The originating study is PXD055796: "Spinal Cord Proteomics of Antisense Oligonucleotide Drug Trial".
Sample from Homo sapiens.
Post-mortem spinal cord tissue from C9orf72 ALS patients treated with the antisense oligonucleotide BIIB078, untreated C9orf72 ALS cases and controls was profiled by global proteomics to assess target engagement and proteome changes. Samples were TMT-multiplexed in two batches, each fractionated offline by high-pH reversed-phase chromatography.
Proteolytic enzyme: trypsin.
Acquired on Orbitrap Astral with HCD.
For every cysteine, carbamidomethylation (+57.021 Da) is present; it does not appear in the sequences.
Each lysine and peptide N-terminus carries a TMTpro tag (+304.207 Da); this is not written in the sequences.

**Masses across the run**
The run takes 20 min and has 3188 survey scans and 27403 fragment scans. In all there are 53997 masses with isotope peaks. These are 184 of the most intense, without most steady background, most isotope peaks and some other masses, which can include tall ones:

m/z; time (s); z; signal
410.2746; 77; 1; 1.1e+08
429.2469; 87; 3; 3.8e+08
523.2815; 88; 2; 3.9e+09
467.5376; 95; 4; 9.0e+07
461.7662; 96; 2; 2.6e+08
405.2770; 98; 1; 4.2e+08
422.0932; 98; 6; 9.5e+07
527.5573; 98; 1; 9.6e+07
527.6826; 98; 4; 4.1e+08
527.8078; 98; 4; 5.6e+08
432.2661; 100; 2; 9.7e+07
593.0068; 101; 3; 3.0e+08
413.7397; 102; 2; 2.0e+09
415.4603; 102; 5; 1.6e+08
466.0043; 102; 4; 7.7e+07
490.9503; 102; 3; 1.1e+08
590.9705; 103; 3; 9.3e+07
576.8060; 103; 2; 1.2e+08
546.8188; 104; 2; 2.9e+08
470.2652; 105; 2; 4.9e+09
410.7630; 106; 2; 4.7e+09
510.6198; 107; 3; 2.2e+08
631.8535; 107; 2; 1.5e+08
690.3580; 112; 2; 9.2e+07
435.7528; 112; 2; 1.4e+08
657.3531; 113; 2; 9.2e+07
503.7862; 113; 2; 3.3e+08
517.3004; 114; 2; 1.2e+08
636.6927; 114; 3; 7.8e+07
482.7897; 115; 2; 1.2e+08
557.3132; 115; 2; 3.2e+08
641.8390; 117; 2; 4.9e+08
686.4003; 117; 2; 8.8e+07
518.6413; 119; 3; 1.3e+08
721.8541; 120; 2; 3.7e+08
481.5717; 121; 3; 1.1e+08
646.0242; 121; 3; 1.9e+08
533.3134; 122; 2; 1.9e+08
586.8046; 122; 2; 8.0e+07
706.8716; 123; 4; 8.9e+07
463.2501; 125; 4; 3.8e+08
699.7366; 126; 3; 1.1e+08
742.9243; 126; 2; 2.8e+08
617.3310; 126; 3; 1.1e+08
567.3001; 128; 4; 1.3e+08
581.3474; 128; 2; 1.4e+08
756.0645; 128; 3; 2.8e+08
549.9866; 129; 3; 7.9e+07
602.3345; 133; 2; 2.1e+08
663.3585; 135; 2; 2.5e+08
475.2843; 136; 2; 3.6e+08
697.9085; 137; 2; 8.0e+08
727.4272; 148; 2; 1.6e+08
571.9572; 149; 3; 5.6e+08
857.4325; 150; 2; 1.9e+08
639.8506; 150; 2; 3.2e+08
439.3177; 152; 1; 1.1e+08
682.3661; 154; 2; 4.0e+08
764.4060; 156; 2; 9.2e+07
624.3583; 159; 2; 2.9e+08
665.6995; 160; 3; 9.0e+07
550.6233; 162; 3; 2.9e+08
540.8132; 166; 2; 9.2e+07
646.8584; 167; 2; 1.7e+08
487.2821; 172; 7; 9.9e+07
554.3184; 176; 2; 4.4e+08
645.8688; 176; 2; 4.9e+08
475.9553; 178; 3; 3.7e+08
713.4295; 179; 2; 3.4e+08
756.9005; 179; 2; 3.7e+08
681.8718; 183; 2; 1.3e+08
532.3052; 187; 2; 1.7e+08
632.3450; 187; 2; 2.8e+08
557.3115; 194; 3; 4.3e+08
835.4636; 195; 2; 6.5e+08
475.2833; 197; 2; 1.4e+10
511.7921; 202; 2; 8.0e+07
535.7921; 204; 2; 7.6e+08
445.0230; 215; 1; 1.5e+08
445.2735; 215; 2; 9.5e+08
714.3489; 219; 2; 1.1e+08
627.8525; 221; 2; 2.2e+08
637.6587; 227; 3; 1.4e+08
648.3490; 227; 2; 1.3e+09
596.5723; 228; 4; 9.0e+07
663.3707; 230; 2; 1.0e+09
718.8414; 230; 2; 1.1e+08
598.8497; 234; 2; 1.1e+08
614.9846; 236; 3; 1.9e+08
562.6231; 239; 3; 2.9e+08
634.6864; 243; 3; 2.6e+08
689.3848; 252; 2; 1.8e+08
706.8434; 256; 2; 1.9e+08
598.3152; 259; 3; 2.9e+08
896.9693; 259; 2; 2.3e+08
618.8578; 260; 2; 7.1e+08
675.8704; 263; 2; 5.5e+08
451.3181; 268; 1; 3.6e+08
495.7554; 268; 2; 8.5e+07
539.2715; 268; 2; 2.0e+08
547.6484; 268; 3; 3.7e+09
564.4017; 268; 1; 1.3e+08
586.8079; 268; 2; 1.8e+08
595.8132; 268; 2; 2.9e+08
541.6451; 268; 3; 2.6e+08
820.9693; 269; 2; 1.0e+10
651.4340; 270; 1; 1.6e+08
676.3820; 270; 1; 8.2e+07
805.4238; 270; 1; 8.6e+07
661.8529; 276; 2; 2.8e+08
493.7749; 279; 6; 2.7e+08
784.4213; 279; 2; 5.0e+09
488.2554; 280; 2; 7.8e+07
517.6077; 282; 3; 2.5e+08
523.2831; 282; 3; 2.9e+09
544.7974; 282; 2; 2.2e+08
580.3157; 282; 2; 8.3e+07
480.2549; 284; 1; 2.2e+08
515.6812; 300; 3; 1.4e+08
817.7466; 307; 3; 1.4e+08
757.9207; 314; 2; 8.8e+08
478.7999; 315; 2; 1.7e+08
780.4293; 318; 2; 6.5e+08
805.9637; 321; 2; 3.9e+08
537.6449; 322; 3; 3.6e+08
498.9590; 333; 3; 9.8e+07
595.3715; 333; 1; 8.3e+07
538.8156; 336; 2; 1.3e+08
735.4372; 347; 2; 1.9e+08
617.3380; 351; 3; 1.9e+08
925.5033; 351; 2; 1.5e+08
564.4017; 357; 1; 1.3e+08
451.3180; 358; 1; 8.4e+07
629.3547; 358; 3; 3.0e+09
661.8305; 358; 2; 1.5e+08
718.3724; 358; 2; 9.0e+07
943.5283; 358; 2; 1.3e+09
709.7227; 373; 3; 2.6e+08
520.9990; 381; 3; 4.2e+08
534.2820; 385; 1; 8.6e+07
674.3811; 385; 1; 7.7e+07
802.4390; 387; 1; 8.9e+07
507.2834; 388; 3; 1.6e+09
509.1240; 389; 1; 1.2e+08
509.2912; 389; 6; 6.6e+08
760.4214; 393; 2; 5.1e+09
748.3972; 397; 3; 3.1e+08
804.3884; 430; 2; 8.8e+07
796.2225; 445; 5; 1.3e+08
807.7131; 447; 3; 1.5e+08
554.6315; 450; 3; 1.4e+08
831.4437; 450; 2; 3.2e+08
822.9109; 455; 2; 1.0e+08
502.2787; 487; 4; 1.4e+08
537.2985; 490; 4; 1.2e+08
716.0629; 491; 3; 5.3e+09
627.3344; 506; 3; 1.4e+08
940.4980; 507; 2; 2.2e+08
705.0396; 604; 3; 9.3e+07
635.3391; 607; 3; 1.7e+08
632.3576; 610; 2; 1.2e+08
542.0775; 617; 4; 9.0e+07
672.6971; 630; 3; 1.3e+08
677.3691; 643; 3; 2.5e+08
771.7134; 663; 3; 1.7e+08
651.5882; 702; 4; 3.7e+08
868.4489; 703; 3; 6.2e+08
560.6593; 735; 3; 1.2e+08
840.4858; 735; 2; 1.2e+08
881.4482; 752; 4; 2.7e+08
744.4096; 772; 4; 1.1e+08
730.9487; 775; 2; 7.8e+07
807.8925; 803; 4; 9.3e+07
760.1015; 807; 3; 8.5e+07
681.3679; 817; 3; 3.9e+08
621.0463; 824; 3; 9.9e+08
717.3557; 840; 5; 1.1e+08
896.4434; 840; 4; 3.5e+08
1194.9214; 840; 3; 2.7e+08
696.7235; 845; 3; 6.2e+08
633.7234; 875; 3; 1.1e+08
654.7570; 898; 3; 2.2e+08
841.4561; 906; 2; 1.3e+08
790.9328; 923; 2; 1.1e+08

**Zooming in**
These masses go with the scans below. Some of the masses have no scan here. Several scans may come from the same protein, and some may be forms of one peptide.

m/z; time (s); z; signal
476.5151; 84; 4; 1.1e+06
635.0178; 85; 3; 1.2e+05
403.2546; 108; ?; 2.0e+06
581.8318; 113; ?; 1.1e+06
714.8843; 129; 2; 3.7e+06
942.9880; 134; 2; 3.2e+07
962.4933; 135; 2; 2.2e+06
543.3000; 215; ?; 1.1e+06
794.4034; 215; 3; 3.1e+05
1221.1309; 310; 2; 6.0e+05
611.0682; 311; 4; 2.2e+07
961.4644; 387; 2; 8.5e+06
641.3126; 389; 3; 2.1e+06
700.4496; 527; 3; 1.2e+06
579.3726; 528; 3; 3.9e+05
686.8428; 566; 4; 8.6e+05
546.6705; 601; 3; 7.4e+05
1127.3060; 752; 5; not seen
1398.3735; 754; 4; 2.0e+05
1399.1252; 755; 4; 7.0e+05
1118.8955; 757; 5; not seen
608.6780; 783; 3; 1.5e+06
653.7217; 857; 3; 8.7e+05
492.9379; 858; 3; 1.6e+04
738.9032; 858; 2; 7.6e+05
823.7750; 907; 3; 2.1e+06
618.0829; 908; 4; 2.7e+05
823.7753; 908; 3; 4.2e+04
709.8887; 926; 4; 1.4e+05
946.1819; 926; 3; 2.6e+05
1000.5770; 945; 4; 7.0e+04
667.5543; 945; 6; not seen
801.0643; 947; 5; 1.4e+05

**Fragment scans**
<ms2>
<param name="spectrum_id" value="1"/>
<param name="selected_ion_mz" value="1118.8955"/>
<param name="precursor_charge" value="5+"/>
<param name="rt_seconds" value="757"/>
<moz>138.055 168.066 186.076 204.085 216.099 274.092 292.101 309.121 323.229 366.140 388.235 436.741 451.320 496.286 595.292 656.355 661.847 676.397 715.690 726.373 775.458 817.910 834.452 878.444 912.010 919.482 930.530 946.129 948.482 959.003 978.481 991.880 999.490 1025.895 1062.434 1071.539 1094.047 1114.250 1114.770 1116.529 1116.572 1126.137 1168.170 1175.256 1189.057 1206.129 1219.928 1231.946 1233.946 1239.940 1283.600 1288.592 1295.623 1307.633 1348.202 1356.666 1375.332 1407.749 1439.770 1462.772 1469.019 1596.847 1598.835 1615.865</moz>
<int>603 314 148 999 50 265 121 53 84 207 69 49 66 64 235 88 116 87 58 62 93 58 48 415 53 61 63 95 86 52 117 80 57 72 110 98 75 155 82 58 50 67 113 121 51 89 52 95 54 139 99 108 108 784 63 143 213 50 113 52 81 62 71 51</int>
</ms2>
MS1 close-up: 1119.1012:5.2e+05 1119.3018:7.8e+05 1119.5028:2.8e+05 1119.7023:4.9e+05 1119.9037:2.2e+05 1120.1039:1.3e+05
Call: unassigned

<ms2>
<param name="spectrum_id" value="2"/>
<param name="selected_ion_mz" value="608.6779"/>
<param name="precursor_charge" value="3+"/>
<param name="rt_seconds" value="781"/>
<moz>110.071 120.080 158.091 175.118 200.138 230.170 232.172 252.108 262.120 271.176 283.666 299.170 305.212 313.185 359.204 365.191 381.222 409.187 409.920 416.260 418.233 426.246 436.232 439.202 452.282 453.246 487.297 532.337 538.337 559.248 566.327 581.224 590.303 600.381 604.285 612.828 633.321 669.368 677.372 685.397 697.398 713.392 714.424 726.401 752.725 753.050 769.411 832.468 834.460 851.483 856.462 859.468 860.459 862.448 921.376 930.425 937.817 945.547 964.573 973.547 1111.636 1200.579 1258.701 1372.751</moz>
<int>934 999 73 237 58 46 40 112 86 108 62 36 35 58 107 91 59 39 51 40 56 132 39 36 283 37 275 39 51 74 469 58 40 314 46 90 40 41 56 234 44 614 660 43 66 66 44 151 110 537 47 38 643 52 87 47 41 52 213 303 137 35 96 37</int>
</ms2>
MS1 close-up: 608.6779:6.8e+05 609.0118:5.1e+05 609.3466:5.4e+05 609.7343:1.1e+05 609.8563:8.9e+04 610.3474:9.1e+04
Call: FNFFIHNLAQLR
Confidence: confident, 99%
Lower-ranked matches: none
Source protein: Phosphatidylinositol 4-phosphate 3-kinase C2 domain-containing subunit alpha (PIK3C2A, O00443)
Peaks accounted for: imm(F) at 120.080 | imm(H) at 110.071 | y6+ at 714.424 | b4+ at 860.459 | b3+ at 713.392 | y7+ at 851.483 | b2+ at 566.327 | y5+ at 600.381 | b5+ at 973.547 | b1+ at 452.282 | y4+ at 487.297 | y1+ at 175.118 | a3+ at 685.397 | y8+ at 964.573 | a4+ at 832.468 | y9+ at 1111.636 | y7++ at 426.246 | int. HN at 252.108 | y7-NH3+ at 834.460 | y2-NH3+ at 271.176 | y10+ at 1258.701 | int. IHN at 365.191 | b7++ at 612.828 | int. NF at 262.120 | y1-NH3+ at 158.091 | int. LAQ at 313.185 | a5+ at 945.547 | y6-NH3+ at 697.398 | b8++ at 669.368 | y3+ at 416.260 | int. HNLA at 436.232 | int. NFF at 409.187 | y11+ at 1372.751 | int. NLA at 299.170 | whole tag at 305.212

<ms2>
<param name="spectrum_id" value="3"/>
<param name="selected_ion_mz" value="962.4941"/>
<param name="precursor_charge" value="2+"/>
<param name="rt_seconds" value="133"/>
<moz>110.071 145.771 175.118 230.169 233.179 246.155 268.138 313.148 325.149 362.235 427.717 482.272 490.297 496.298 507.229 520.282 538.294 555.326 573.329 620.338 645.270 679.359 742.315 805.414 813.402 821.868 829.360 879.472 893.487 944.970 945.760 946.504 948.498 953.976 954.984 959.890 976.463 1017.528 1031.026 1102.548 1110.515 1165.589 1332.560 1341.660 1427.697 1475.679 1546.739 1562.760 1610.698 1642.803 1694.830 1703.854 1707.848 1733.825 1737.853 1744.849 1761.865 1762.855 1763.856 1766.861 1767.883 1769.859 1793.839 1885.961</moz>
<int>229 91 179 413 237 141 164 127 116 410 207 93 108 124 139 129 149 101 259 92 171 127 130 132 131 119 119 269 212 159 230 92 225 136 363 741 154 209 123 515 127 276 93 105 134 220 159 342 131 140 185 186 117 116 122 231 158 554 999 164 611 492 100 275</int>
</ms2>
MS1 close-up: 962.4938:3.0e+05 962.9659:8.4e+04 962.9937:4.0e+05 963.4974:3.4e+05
Call: GPNGEAGSAGPP[+15.9949]GPP[+15.9949]GLR
Confidence: unlikely, 35%
Lower-ranked matches: none
Source protein: Collagen alpha-2(I) chain (COL1A2, P08123), if the peptide is right
Peaks accounted for: b10+ at 1102.548 | b1+ at 362.235 | y17+ at 1562.760 | y13+ at 1165.589 | y9+ at 879.472 | b3+ at 573.329 | y1+ at 175.118 | y5-NH3+ at 538.294 | precursor-NH3++ at 953.976 | y8-NH3+ at 805.414 | b6-NH3+ at 813.402 | int. GPP[+15.9949]G at 325.149 | y5+ at 555.326

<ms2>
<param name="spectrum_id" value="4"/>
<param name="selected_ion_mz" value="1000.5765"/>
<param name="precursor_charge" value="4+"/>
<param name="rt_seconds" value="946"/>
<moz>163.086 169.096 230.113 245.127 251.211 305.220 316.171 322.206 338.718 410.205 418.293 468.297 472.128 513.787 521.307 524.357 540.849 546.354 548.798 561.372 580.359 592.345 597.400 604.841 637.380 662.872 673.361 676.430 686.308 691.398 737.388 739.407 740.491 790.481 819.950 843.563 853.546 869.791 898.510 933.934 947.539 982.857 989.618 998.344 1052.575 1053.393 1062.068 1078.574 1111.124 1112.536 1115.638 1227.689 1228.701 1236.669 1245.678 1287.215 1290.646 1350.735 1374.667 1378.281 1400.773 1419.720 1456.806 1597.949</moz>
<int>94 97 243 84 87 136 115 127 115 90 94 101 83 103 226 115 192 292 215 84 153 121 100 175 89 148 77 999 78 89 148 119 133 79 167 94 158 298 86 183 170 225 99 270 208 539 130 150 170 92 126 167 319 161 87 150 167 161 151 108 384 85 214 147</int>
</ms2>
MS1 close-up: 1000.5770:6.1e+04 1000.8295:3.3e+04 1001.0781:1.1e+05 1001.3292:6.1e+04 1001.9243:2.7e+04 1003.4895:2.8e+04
Call: LQPPSGTELPAFNPIVHPSAITQVLLLANPQK
Confidence: possible, 60%
Lower-ranked matches: none
Source protein: ADP-ribosylation factor-binding protein GGA1 (GGA1, Q9UJY5), if the peptide is right
Peaks accounted for: y3+ at 676.430 | b2+ at 546.354 | b25++ at 1456.806 | b9+ at 1227.689 | b23++ at 1350.735 | y3++ at 338.718 | y23-NH3++ at 1378.281 | b1+ at 418.293 | int. QPPS at 410.205 | y4+ at 790.481

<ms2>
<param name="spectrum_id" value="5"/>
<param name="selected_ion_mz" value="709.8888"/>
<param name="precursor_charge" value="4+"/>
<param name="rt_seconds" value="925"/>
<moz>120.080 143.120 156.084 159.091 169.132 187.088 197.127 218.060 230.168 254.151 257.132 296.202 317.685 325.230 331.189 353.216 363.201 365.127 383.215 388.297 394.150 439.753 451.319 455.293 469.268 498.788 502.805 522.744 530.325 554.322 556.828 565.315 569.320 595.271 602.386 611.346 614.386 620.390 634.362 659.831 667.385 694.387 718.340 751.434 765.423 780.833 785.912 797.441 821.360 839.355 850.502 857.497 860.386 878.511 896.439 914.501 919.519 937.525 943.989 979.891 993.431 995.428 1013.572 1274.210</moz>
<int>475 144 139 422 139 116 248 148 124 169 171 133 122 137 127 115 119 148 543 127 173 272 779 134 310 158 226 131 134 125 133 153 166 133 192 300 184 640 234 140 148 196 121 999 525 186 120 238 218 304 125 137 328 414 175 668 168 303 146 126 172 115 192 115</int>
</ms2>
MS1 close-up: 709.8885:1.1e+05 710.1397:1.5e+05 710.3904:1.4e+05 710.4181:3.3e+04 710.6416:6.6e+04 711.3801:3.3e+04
Call: TLTMVSLGCGFVGPVVGGWYK
Confidence: confident, 99%
Lower-ranked matches: none
Source protein: Mitochondrial inner membrane protein Mpv17 (MPV17, P39210)
Peaks accounted for: b4+ at 751.434 | y1+ at 451.319 | y5+ at 914.501 | b3+ at 620.390 | imm(F) at 120.080 | imm(W) at 159.091 | b6+ at 937.525 | y6+ at 1013.572 | b3-H2O+ at 602.386 | y2+ at 614.386 | int. VGP at 254.151 | b6-H2O+ at 919.519 | int. CGF at 365.127 | y4+ at 857.497 | y7++ at 556.828 | b5+ at 850.502 | int. VGPV at 353.216

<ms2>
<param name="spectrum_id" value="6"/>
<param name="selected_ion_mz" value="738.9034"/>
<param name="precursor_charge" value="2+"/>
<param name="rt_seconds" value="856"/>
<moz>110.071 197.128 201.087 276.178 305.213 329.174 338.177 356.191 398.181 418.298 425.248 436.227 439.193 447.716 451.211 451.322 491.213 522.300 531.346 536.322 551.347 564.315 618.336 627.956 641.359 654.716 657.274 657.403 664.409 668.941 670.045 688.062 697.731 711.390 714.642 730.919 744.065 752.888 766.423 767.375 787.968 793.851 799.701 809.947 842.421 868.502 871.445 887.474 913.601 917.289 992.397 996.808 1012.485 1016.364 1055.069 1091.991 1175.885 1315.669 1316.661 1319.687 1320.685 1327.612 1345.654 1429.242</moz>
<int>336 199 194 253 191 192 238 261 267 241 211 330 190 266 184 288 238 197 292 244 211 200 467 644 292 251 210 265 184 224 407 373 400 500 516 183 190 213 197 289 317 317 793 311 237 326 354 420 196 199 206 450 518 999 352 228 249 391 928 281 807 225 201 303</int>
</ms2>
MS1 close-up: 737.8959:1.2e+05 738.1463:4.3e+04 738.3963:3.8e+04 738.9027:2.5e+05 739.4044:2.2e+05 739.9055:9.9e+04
Call: MQFMLLFSR
Confidence: probable, 90%
Lower-ranked matches: none
Source protein: AP-1 complex subunit sigma-2 (AP1S2, P56377)
Peaks accounted for: b3+ at 711.390 | a2+ at 536.322 | b4+ at 842.421 | b2+ at 564.315 | y4+ at 522.300 | y6+ at 766.423 | whole tag at 305.213

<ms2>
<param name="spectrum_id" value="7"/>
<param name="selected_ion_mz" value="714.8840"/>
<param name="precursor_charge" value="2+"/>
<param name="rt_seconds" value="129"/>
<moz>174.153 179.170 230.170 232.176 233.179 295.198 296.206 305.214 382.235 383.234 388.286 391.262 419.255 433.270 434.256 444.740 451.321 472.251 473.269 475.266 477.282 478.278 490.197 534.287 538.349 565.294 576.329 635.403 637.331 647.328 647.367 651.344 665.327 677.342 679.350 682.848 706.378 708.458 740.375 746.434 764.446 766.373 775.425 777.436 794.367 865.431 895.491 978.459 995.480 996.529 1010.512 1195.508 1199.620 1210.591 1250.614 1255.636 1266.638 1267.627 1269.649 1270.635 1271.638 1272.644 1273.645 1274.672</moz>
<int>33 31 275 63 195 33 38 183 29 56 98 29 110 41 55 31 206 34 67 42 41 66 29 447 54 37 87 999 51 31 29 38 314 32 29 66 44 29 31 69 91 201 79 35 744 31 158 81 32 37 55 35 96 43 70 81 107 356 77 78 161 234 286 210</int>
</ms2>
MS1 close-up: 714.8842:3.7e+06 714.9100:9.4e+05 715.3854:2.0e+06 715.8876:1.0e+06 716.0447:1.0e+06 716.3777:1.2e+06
Call: NDMEPSK
Confidence: confident, 99%
Lower-ranked matches: none
Source protein: Vesicle-associated membrane protein-associated protein A (VAPA, Q9P0L0)
Peaks accounted for: y3+ at 635.403 | b4+ at 794.367 | b2+ at 534.287 | b3+ at 665.327 | y1+ at 451.321 | a4+ at 766.373 | whole tag at 305.214 | y5+ at 895.491 | b1+ at 419.255 | y4+ at 764.446 | b6+ at 978.459 | y4-H2O+ at 746.434 | y6+ at 1010.512 | y2+ at 538.349 | a3+ at 637.331 | precursor-NH3++ at 706.378 | a1+ at 391.262

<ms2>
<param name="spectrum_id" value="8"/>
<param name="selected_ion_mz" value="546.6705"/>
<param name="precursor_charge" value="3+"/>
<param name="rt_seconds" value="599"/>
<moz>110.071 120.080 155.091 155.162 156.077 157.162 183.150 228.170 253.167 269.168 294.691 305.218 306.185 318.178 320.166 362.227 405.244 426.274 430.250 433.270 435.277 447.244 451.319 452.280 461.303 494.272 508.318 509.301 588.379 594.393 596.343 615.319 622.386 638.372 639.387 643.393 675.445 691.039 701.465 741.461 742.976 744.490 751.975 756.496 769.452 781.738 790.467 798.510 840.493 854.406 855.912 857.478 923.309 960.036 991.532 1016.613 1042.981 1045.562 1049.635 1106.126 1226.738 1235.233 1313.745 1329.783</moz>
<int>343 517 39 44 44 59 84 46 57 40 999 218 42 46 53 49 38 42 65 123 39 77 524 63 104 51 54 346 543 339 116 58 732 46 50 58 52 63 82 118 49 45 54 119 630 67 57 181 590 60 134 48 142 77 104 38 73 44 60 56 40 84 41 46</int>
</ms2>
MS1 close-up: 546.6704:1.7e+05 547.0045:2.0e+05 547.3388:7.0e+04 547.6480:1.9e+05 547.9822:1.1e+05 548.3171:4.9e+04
Call: FGLFAPIHK
Confidence: confident, 99%
Lower-ranked matches: none
Source protein: CAP-Gly domain-containing linker protein 2 (CLIP2, Q9UDT6)
Peaks accounted for: y2++ at 294.691 | b3+ at 622.386 | b4+ at 769.452 | b5+ at 840.493 | y2+ at 588.379 | y1+ at 451.319 | imm(F) at 120.080 | b2+ at 509.301 | imm(H) at 110.071 | a3+ at 594.393 | y4+ at 798.510 | a4+ at 741.461 | y3+ at 701.465 | b1+ at 452.280 | int. GLF at 318.178 | y5++ at 435.277 | y6+ at 1016.613

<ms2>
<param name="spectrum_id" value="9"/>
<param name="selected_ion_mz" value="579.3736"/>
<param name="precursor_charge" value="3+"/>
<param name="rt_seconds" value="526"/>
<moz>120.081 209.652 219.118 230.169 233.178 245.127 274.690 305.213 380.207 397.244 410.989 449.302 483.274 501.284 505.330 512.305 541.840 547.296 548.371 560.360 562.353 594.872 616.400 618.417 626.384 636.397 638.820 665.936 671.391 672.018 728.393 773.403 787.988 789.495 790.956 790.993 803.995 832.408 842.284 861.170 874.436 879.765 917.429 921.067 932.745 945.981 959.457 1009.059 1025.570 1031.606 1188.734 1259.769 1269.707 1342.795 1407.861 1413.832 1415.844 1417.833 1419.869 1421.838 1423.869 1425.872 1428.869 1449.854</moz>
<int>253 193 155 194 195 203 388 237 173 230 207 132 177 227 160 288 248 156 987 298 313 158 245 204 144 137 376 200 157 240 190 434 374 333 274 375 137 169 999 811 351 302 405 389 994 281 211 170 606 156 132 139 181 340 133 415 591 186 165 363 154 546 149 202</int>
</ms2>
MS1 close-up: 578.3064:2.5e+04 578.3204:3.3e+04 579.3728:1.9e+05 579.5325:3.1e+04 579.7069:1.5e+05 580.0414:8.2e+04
Call: SLLGRPFLPK
Confidence: likely, 80%
Lower-ranked matches: none
Source protein: Prickle-like protein 2 (PRICKLE2, Q7Z3G6), if the peptide is right
Peaks accounted for: y2+ at 548.371 | y2++ at 274.690 | imm(F) at 120.081 | y8++ at 616.400 | whole tag at 305.213 | b3+ at 618.417 | b2+ at 505.330 | b8++ at 594.872 | b8+ at 1188.734

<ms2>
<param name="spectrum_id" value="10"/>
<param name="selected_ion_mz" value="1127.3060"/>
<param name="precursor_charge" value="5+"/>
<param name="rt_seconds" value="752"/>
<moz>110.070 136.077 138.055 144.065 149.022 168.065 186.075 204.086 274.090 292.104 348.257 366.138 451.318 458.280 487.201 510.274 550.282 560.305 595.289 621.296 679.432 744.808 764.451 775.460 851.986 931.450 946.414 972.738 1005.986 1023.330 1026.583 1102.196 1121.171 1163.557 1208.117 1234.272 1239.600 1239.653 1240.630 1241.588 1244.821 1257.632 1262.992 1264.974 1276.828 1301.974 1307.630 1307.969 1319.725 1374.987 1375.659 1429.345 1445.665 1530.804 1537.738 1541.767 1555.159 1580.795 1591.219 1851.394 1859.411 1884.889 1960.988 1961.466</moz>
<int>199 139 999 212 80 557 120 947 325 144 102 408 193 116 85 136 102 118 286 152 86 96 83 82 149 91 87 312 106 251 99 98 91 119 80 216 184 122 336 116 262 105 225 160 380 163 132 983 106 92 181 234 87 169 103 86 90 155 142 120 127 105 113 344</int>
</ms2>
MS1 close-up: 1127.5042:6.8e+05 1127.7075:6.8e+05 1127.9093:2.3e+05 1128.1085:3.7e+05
Call: unknown

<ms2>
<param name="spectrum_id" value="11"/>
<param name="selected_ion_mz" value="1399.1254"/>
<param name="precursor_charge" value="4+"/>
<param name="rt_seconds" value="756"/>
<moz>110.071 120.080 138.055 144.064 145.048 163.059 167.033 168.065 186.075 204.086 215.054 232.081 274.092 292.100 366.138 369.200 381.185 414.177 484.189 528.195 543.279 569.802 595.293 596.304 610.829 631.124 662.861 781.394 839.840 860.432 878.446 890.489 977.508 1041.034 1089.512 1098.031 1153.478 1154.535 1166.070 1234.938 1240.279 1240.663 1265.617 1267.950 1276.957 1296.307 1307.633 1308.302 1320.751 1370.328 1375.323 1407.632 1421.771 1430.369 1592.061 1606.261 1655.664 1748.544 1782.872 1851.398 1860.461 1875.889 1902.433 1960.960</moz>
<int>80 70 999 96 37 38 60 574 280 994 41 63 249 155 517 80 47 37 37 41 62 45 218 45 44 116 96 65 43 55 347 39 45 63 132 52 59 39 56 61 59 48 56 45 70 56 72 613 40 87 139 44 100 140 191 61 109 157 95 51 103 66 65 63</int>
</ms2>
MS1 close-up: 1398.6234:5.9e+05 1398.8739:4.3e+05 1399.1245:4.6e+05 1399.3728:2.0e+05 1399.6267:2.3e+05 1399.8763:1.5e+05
Call: not identified

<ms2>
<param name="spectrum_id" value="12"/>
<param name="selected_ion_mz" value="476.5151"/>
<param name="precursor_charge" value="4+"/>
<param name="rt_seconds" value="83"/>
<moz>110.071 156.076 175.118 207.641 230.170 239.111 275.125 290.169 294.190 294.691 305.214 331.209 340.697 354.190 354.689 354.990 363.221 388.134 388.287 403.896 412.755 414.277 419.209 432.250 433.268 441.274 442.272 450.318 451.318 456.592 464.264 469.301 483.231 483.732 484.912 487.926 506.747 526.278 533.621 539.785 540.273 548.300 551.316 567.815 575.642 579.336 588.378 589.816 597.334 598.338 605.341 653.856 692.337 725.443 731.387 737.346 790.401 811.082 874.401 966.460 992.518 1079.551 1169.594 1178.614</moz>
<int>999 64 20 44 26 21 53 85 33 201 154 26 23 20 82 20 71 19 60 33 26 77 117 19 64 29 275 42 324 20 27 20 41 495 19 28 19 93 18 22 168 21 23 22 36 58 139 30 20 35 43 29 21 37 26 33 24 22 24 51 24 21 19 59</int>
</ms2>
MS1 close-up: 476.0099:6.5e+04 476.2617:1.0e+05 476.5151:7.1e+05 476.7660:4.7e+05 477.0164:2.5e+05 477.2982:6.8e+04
Call: HHEEEIVHHK
Confidence: confident, 99%
Lower-ranked matches: none
Source protein: ATPase inhibitor, mitochondrial (ATP5IF1, Q9UII2)
Peaks accounted for: imm(H) at 110.071 | b5++ at 483.732 | y1+ at 451.318 | b1+ at 442.272 | y2++ at 294.691 | b6++ at 540.273 | whole tag at 305.214 | y2+ at 588.378 | b4++ at 419.209 | b2++ at 290.169 | b3++ at 354.689 | a1+ at 414.277 | y3++ at 363.221 | b7+ at 1178.614 | b2+ at 579.336 | int. HH at 275.125 | b5+ at 966.460 | y3+ at 725.443 | y7++ at 598.338 | b7++ at 589.816 | y8-H2O++ at 653.856 | y9+++ at 487.926 | y4++ at 412.755 | y9++ at 731.387 | b6+ at 1079.551 | y5++ at 469.301 | int. EEE at 388.134 | b9+++ at 484.912

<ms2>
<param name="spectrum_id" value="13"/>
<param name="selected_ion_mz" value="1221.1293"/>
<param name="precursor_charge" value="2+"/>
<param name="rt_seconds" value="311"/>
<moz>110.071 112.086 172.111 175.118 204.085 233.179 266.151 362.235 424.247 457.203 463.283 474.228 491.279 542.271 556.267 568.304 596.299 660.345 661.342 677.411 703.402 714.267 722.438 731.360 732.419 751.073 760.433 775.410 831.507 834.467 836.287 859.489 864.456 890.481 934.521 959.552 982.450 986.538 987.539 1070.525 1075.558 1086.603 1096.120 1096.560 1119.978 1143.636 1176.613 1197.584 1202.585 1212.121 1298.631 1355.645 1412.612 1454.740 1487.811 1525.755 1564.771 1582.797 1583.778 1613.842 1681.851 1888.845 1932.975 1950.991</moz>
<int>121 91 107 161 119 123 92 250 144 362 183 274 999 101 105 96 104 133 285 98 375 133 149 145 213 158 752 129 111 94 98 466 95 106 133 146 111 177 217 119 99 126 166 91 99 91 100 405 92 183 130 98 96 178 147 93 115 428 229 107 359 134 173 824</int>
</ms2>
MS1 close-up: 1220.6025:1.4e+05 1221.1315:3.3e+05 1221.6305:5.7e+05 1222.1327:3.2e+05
Call: GEP[+15.9949]GVVGAVGTAGPSGPSGLP[+15.9949]GER
Confidence: likely, 75%
Lower-ranked matches: none
Source protein: Collagen alpha-2(I) chain (COL1A2, P08123), if the peptide is right
Peaks accounted for: b2+ at 491.279 | y22+ at 1950.991 | b6+ at 859.489 | y18+ at 1582.797 | y13+ at 1197.584 | y4-NH3+ at 457.203 | y19+ at 1681.851 | b4+ at 661.342 | y4+ at 474.228 | b1+ at 362.235 | b8+ at 987.539 | a2+ at 463.283 | precursor-H2O++ at 1212.121 | y16+ at 1454.740 | y22-H2O+ at 1932.975 | y1+ at 175.118 | a8+ at 959.552 | y7+ at 731.360 | y14+ at 1298.631 | b9+ at 1086.603 | y18-H2O+ at 1564.771 | b16+ at 1613.842 | y15+ at 1355.645 | y17+ at 1525.755 | imm(R-NH3) at 112.086 | b10+ at 1143.636

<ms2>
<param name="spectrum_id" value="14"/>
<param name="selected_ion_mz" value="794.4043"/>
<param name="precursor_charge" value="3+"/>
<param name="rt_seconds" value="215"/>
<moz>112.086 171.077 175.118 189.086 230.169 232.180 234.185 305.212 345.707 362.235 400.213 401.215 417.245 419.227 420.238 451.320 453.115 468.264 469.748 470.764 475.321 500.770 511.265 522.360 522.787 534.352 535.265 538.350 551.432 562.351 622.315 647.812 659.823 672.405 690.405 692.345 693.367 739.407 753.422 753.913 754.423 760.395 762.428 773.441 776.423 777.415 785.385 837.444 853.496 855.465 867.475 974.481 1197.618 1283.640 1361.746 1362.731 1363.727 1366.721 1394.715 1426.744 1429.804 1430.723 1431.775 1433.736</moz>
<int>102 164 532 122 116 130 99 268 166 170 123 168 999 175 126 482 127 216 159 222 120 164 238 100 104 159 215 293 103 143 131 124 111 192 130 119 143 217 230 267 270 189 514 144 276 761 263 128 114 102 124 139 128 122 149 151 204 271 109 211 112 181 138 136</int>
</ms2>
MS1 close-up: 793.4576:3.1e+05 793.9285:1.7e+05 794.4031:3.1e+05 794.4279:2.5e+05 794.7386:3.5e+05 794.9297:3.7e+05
Call: GLSQM[+15.9949]TTSADTDVDTSK
Confidence: confident, 99%
Lower-ranked matches: none
Source protein: Beta-adducin (ADD2, P35612)
Peaks accounted for: y1+ at 451.320 | y2+ at 538.350 | y4+ at 754.423 | whole tag at 305.212 | b4-H2O+ at 672.405 | b1+ at 362.235 | a3+ at 534.352 | b5-CH4SO+ at 773.441 | b3+ at 562.351 | b4+ at 690.405 | b5+ at 837.444 | b9+ at 1197.618 | b2+ at 475.321 | y5+ at 853.496

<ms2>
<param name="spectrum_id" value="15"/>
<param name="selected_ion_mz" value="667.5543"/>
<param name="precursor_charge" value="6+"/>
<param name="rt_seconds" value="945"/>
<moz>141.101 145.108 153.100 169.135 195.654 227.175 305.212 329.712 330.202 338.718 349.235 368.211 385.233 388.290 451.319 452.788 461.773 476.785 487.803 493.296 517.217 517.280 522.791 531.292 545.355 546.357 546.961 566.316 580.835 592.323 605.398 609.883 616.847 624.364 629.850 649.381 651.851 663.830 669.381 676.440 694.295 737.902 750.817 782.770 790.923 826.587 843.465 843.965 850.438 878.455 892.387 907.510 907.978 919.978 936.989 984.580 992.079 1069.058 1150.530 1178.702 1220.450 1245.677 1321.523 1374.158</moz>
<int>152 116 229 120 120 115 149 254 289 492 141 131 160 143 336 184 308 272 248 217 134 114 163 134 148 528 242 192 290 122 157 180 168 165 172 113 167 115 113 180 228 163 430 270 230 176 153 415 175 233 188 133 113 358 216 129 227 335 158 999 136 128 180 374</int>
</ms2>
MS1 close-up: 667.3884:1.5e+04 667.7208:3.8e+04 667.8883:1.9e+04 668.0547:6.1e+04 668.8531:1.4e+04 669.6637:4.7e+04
Call: no confident match

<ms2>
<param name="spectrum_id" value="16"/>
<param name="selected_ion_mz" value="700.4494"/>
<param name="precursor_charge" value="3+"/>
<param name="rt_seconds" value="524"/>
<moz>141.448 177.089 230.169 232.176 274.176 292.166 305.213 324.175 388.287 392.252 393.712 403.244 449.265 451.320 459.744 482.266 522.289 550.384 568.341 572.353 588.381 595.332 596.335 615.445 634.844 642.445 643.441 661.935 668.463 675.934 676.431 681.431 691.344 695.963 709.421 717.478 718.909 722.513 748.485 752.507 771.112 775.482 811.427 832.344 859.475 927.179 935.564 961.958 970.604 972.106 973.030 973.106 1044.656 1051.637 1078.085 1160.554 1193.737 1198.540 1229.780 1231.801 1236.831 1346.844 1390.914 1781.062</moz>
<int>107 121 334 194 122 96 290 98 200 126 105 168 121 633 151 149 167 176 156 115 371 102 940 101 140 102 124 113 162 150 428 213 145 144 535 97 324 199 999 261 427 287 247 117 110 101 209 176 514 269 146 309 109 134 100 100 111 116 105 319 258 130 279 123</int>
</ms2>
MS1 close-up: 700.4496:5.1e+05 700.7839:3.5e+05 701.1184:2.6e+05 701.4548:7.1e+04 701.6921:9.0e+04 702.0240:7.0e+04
Call: SGFIPLKPTVK
Confidence: confident, 99%
Lower-ranked matches: none
Source protein: Alpha-2-macroglobulin (A2M, P01023) (or a close relative)
Peaks accounted for: y4+ at 748.485 | b3+ at 596.335 | y1+ at 451.320 | b4+ at 709.421 | b7++ at 676.431 | whole tag at 305.213 | b9++ at 775.482 | y7+ at 1390.914 | y8++ at 752.507 | y2+ at 550.384 | a3+ at 568.341 | y7++ at 695.963 | b1+ at 392.252 | int. PLK at 643.441 | b2+ at 449.265

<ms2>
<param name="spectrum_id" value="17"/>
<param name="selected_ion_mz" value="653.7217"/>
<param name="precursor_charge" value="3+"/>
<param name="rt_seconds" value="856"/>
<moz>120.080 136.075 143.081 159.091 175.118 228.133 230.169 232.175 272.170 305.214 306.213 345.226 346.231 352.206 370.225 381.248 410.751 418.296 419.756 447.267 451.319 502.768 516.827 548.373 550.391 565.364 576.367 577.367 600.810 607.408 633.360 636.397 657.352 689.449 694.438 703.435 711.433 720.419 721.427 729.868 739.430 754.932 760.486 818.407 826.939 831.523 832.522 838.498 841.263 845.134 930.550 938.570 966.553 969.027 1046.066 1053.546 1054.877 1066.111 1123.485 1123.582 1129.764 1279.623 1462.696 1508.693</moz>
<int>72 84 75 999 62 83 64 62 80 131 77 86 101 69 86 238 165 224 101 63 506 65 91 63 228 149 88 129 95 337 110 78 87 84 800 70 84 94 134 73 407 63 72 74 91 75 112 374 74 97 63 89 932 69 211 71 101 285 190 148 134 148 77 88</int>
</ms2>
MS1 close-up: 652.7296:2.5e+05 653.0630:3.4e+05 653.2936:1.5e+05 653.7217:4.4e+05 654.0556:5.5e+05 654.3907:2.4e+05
Call: IFSSVQWLSGVK
Confidence: confident, 99%
Lower-ranked matches: none
Source protein: (E3-independent) E2 ubiquitin-conjugating enzyme (UBE2O, Q9C0C9)
Peaks accounted for: imm(W) at 159.091 | b6+ at 966.553 | y4+ at 694.438 | y1+ at 451.319 | b4+ at 739.430 | b5+ at 838.498 | y3+ at 607.408 | y2+ at 550.391 | b1+ at 418.296 | b2+ at 565.364 | b4-H2O+ at 721.427 | whole tag at 305.214 | a4+ at 711.433 | int. VQ at 228.133 | imm(F) at 120.080

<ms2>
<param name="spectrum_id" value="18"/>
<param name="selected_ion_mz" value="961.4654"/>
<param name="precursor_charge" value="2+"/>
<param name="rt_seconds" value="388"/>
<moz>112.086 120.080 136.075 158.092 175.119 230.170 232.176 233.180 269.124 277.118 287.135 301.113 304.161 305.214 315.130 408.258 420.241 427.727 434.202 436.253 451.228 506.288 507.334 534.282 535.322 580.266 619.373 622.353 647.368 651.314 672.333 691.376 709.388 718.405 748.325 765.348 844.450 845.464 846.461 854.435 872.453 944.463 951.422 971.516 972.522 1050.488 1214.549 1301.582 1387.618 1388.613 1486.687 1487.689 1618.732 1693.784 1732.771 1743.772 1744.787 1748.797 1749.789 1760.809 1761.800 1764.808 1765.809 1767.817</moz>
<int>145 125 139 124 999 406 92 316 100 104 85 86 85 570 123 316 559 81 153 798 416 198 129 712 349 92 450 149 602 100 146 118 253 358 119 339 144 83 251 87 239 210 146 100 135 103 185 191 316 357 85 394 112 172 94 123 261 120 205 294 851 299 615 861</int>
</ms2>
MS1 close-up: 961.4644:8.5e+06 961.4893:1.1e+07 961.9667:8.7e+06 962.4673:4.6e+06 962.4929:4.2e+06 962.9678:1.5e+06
Call: MVSSYVGENAEFER
Confidence: confident, 99%
Lower-ranked matches: none
Source protein: Succinyl-CoA:3-ketoacid coenzyme A transferase 1, mitochondrial (OXCT1, P55809)
Peaks accounted for: y1+ at 175.119 | b1+ at 436.253 | whole tag at 305.214 | y3+ at 451.228 | y12+ M+1 at 1388.613 | b2+ at 535.322 | y6+ at 765.348 | a1+ at 408.258 | y12+ at 1387.618 | b4+ at 709.388 | b5+ at 872.453 | y3-NH3+ at 434.202 | b3+ at 622.353 | y8+ at 951.422 | imm(R-NH3) at 112.086 | a5+ at 844.450 | imm(Y) at 136.075 | a2+ at 507.334 | imm(F) at 120.080 | y1-NH3+ at 158.092 | int. ENA at 315.130 | y6-NH3+ at 748.325 | b4-H2O+ at 691.376 | y9+ at 1050.488 | y5+ at 651.314 | b6+ at 971.516 | y4+ at 580.266 | b5-H2O+ at 854.435 | int. GEN at 301.113 | y2-NH3+ at 287.135 | y13+ at 1486.687 | y2+ at 304.161

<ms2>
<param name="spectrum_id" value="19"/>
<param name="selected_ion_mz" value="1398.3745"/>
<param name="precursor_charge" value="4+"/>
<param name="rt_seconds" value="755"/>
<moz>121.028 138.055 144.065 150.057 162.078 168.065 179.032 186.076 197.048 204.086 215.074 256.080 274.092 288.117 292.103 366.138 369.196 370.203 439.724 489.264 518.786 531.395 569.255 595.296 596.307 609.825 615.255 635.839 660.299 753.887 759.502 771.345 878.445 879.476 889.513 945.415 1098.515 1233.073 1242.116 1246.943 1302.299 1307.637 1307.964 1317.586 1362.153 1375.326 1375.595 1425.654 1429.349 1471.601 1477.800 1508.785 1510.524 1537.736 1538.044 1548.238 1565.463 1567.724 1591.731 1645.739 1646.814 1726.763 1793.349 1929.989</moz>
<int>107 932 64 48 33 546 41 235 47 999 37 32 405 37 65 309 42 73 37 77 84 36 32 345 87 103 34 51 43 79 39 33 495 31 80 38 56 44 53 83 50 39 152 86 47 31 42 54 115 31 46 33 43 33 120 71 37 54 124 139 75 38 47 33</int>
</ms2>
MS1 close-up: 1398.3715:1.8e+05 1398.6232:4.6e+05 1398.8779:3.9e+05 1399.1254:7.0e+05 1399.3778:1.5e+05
Call: not identified

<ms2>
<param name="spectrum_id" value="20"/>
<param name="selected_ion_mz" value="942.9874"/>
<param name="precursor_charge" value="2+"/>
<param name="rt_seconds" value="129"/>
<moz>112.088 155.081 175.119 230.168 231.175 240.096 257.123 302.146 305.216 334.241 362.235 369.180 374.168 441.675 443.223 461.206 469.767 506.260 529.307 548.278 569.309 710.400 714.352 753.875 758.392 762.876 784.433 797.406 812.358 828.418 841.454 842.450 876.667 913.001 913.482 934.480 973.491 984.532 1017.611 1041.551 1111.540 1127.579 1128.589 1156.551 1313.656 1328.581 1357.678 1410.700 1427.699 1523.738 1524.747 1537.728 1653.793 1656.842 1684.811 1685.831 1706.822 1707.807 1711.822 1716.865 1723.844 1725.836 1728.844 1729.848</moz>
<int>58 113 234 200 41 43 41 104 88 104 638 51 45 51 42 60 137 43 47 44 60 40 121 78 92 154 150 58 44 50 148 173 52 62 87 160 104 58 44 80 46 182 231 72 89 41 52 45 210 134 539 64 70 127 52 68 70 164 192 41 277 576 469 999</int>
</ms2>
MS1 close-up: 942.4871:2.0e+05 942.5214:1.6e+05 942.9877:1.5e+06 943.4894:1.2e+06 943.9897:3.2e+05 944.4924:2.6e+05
Call: GPP[+15.9949]GESGAAGPTGPIGSR
Confidence: possible, 55%
Lower-ranked matches: GP[+15.9949]PGESGAAGPTGPIGSR [unlikely, 20%]
Source protein: Collagen alpha-2(I) chain (COL1A2, P08123), if the peptide is right
Fragments explained for the first candidate: b1+ at 362.235 | y1+ at 175.119 | y13+ M+1 at 1128.589 | y13+ at 1127.579 | precursor-NH3++ at 934.480 | y8+ at 784.433 | y9+ at 841.454 | y17+ at 1523.738 | y3-NH3+ at 302.146 | a1+ at 334.241 | b8+ at 973.491 | b5+ at 758.392 | y15+ at 1313.656 | whole tag at 305.216 | y17-NH3++ at 753.875 | y6-NH3+ at 569.309 | imm(R-NH3) at 112.088 | y5+ at 529.307 | int. GAAG at 257.123

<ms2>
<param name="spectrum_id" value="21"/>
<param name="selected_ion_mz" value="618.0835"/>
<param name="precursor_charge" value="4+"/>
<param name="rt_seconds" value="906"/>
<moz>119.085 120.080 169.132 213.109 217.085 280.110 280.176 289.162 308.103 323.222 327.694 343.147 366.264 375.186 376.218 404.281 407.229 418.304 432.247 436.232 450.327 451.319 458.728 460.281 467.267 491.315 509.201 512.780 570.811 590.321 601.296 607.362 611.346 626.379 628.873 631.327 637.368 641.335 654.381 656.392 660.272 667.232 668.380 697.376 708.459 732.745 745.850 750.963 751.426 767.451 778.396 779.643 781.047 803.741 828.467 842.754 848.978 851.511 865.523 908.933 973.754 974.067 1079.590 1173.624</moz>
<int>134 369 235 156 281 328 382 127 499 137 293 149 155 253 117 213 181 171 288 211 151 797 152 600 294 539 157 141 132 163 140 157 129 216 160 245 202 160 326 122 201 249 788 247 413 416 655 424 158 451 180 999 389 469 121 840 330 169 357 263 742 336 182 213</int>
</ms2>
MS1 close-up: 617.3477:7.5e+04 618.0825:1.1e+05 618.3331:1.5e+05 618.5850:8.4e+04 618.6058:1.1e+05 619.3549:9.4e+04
Call: VSYPLCFIFSSPVGCK
Confidence: confident, 99%
Lower-ranked matches: none
Source protein: Glia maturation factor beta (GMFB, P60983) (or a close relative)
Peaks accounted for: y1+ at 451.319 | y3+ at 668.380 | b2+ at 491.315 | y4+ at 767.451 | imm(F) at 120.080 | b3+ at 654.381 | y6-H2O++ at 467.267 | int. PLCFI at 631.327 | a3+ at 626.379 | b1+ at 404.281 | int. PLCFIF at 778.396 | y9-NH3++ at 641.335 | b4+ at 751.426 | y2+ at 611.346

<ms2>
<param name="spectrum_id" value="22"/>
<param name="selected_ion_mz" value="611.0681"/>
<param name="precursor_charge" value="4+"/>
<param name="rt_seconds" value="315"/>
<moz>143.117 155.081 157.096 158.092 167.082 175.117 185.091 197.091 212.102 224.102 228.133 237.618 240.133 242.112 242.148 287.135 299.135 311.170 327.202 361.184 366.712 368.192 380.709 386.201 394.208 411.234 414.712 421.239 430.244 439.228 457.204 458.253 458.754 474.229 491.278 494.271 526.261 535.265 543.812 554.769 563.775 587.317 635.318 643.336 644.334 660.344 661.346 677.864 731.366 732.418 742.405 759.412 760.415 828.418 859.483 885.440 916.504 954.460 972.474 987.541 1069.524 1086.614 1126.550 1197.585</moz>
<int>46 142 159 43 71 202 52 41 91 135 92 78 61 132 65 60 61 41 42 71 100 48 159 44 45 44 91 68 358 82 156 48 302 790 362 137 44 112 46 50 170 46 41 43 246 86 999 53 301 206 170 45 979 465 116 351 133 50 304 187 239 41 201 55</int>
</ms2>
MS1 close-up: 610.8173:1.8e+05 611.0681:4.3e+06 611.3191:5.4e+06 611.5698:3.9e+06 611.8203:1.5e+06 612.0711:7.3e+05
Call: GEP[+15.9949]GVVGAVGTAGPSGPSGLP[+15.9949]GER
Confidence: likely, 75%
Lower-ranked matches: none
Source protein: Collagen alpha-2(I) chain (COL1A2, P08123), if the peptide is right
Peaks accounted for: b4+ at 661.346 | b5+ at 760.415 | y4+ at 474.229 | y8+ at 828.418 | b2+ at 491.278 | y9+ at 885.440 | y10+ at 972.474 | y7+ at 731.366 | y6+ at 644.334 | y11+ at 1069.524 | a5+ at 732.418 | y1+ at 175.117 | y12+ at 1126.550 | b8+ at 987.541 | y12++ at 563.775 | b5-H2O+ at 742.405 | int. GV at 157.096 | y4-NH3+ at 457.204 | int. GP at 155.081 | int. GPS-H2O at 224.102 | b7+ at 916.504 | int. GPS at 242.112 | b6+ at 859.483 | y11++ at 535.265 | int. VGA at 228.133 | y8++ at 414.712 | y4++ at 237.618 | int. PS-H2O at 167.082 | y3+ at 361.184 | int. GPSG at 299.135 | y2-NH3+ at 287.135 | y13+ at 1197.585 | int. PS at 185.091 | y12-H2O++ at 554.769 | y10-H2O+ at 954.460 | y5+ at 587.317 | y11-H2O++ at 526.261 | y1-NH3+ at 158.092 | b4-H2O+ at 643.336 | int. VVGA at 327.202 | b9+ at 1086.614

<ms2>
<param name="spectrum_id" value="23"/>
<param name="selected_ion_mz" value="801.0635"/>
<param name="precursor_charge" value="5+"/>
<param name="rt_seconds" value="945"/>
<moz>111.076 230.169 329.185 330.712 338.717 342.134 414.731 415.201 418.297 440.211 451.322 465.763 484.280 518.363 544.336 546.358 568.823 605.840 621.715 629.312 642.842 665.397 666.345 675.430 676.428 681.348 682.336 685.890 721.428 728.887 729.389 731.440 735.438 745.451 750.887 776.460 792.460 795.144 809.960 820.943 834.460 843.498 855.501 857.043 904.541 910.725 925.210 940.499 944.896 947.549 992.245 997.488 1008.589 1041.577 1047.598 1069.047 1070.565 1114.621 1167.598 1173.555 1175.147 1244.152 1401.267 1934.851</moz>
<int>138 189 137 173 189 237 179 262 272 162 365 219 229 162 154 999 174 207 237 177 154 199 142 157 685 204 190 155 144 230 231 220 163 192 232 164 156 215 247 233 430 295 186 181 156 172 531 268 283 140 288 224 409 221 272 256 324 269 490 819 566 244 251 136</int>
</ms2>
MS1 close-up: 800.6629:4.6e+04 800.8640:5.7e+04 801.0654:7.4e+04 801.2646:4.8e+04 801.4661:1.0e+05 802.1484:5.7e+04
Call: LQPPSGTELPAFNPIVHPSAITQVLLLANPQK isolated at M+2
Confidence: possible, 60%
Lower-ranked matches: none
Source protein: ADP-ribosylation factor-binding protein GGA1 (GGA1, Q9UJY5), if the peptide is right
Peaks accounted for: b2+ at 546.358 | y3+ at 676.428 | y16-H2O++ at 1008.589 | y1+ at 451.322 | b1+ at 418.297 | b8+ at 1114.621 | y3++ at 338.717 | y13++ at 857.043 | a2+ at 518.363 | int. PPSGT at 440.211 | y7++ at 544.336

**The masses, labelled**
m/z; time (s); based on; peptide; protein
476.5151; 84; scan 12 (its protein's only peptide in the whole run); HHEEEIVHHK; ATP5IF1 (rests on one peptide)
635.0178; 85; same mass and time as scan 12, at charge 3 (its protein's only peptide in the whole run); HHEEEIVHHK; ATP5IF1 (rests on one peptide)
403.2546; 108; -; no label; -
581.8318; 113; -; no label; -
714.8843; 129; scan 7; NDMEPSK; VAPA
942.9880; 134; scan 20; GPP[+15.9949]GESGAAGPTGPIGSR (uncertain); COL1A2, if the peptide is right
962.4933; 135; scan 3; GPNGEAGSAGPP[+15.9949]GPP[+15.9949]GLR (only a guess); COL1A2, if the peptide is right
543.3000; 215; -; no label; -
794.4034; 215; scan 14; GLSQM[+15.9949]TTSADTDVDTSK; ADD2
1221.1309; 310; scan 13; GEP[+15.9949]GVVGAVGTAGPSGPSGLP[+15.9949]GER (uncertain); COL1A2, if the peptide is right
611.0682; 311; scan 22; GEP[+15.9949]GVVGAVGTAGPSGPSGLP[+15.9949]GER (uncertain); COL1A2, if the peptide is right
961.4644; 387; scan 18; MVSSYVGENAEFER; OXCT1
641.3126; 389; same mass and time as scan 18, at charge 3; MVSSYVGENAEFER; OXCT1
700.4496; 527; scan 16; SGFIPLKPTVK; A2M (or a close relative)
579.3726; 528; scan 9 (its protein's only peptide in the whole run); SLLGRPFLPK (uncertain); PRICKLE2, if the peptide is right (rests on one peptide)
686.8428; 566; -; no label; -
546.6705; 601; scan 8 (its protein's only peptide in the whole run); FGLFAPIHK; CLIP2 (rests on one peptide)
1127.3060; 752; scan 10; no label; -
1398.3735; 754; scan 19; no label; -
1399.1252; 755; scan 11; no label; -
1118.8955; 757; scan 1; no label; -
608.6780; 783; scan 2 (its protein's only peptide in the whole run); FNFFIHNLAQLR; PIK3C2A (rests on one peptide)
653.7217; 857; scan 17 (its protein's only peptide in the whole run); IFSSVQWLSGVK; UBE2O (rests on one peptide)
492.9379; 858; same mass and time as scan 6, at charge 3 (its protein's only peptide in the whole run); MQFMLLFSR; AP1S2 (rests on one peptide)
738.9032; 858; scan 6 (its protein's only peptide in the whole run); MQFMLLFSR; AP1S2 (rests on one peptide)
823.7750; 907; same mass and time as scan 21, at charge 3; VSYPLCFIFSSPVGCK; GMFB (or a close relative)
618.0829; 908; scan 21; VSYPLCFIFSSPVGCK; GMFB (or a close relative)
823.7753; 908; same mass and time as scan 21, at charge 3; VSYPLCFIFSSPVGCK; GMFB (or a close relative)
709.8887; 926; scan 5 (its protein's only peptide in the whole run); TLTMVSLGCGFVGPVVGGWYK; MPV17 (rests on one peptide)
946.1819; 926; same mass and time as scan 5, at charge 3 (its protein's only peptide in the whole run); TLTMVSLGCGFVGPVVGGWYK; MPV17 (rests on one peptide)
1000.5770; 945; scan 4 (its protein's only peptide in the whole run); LQPPSGTELPAFNPIVHPSAITQVLLLANPQK (uncertain); GGA1, if the peptide is right (rests on one peptide)
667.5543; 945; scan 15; no label; -
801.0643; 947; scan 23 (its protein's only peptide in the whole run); LQPPSGTELPAFNPIVHPSAITQVLLLANPQK isolated at M+2 (uncertain); GGA1, if the peptide is right (rests on one peptide)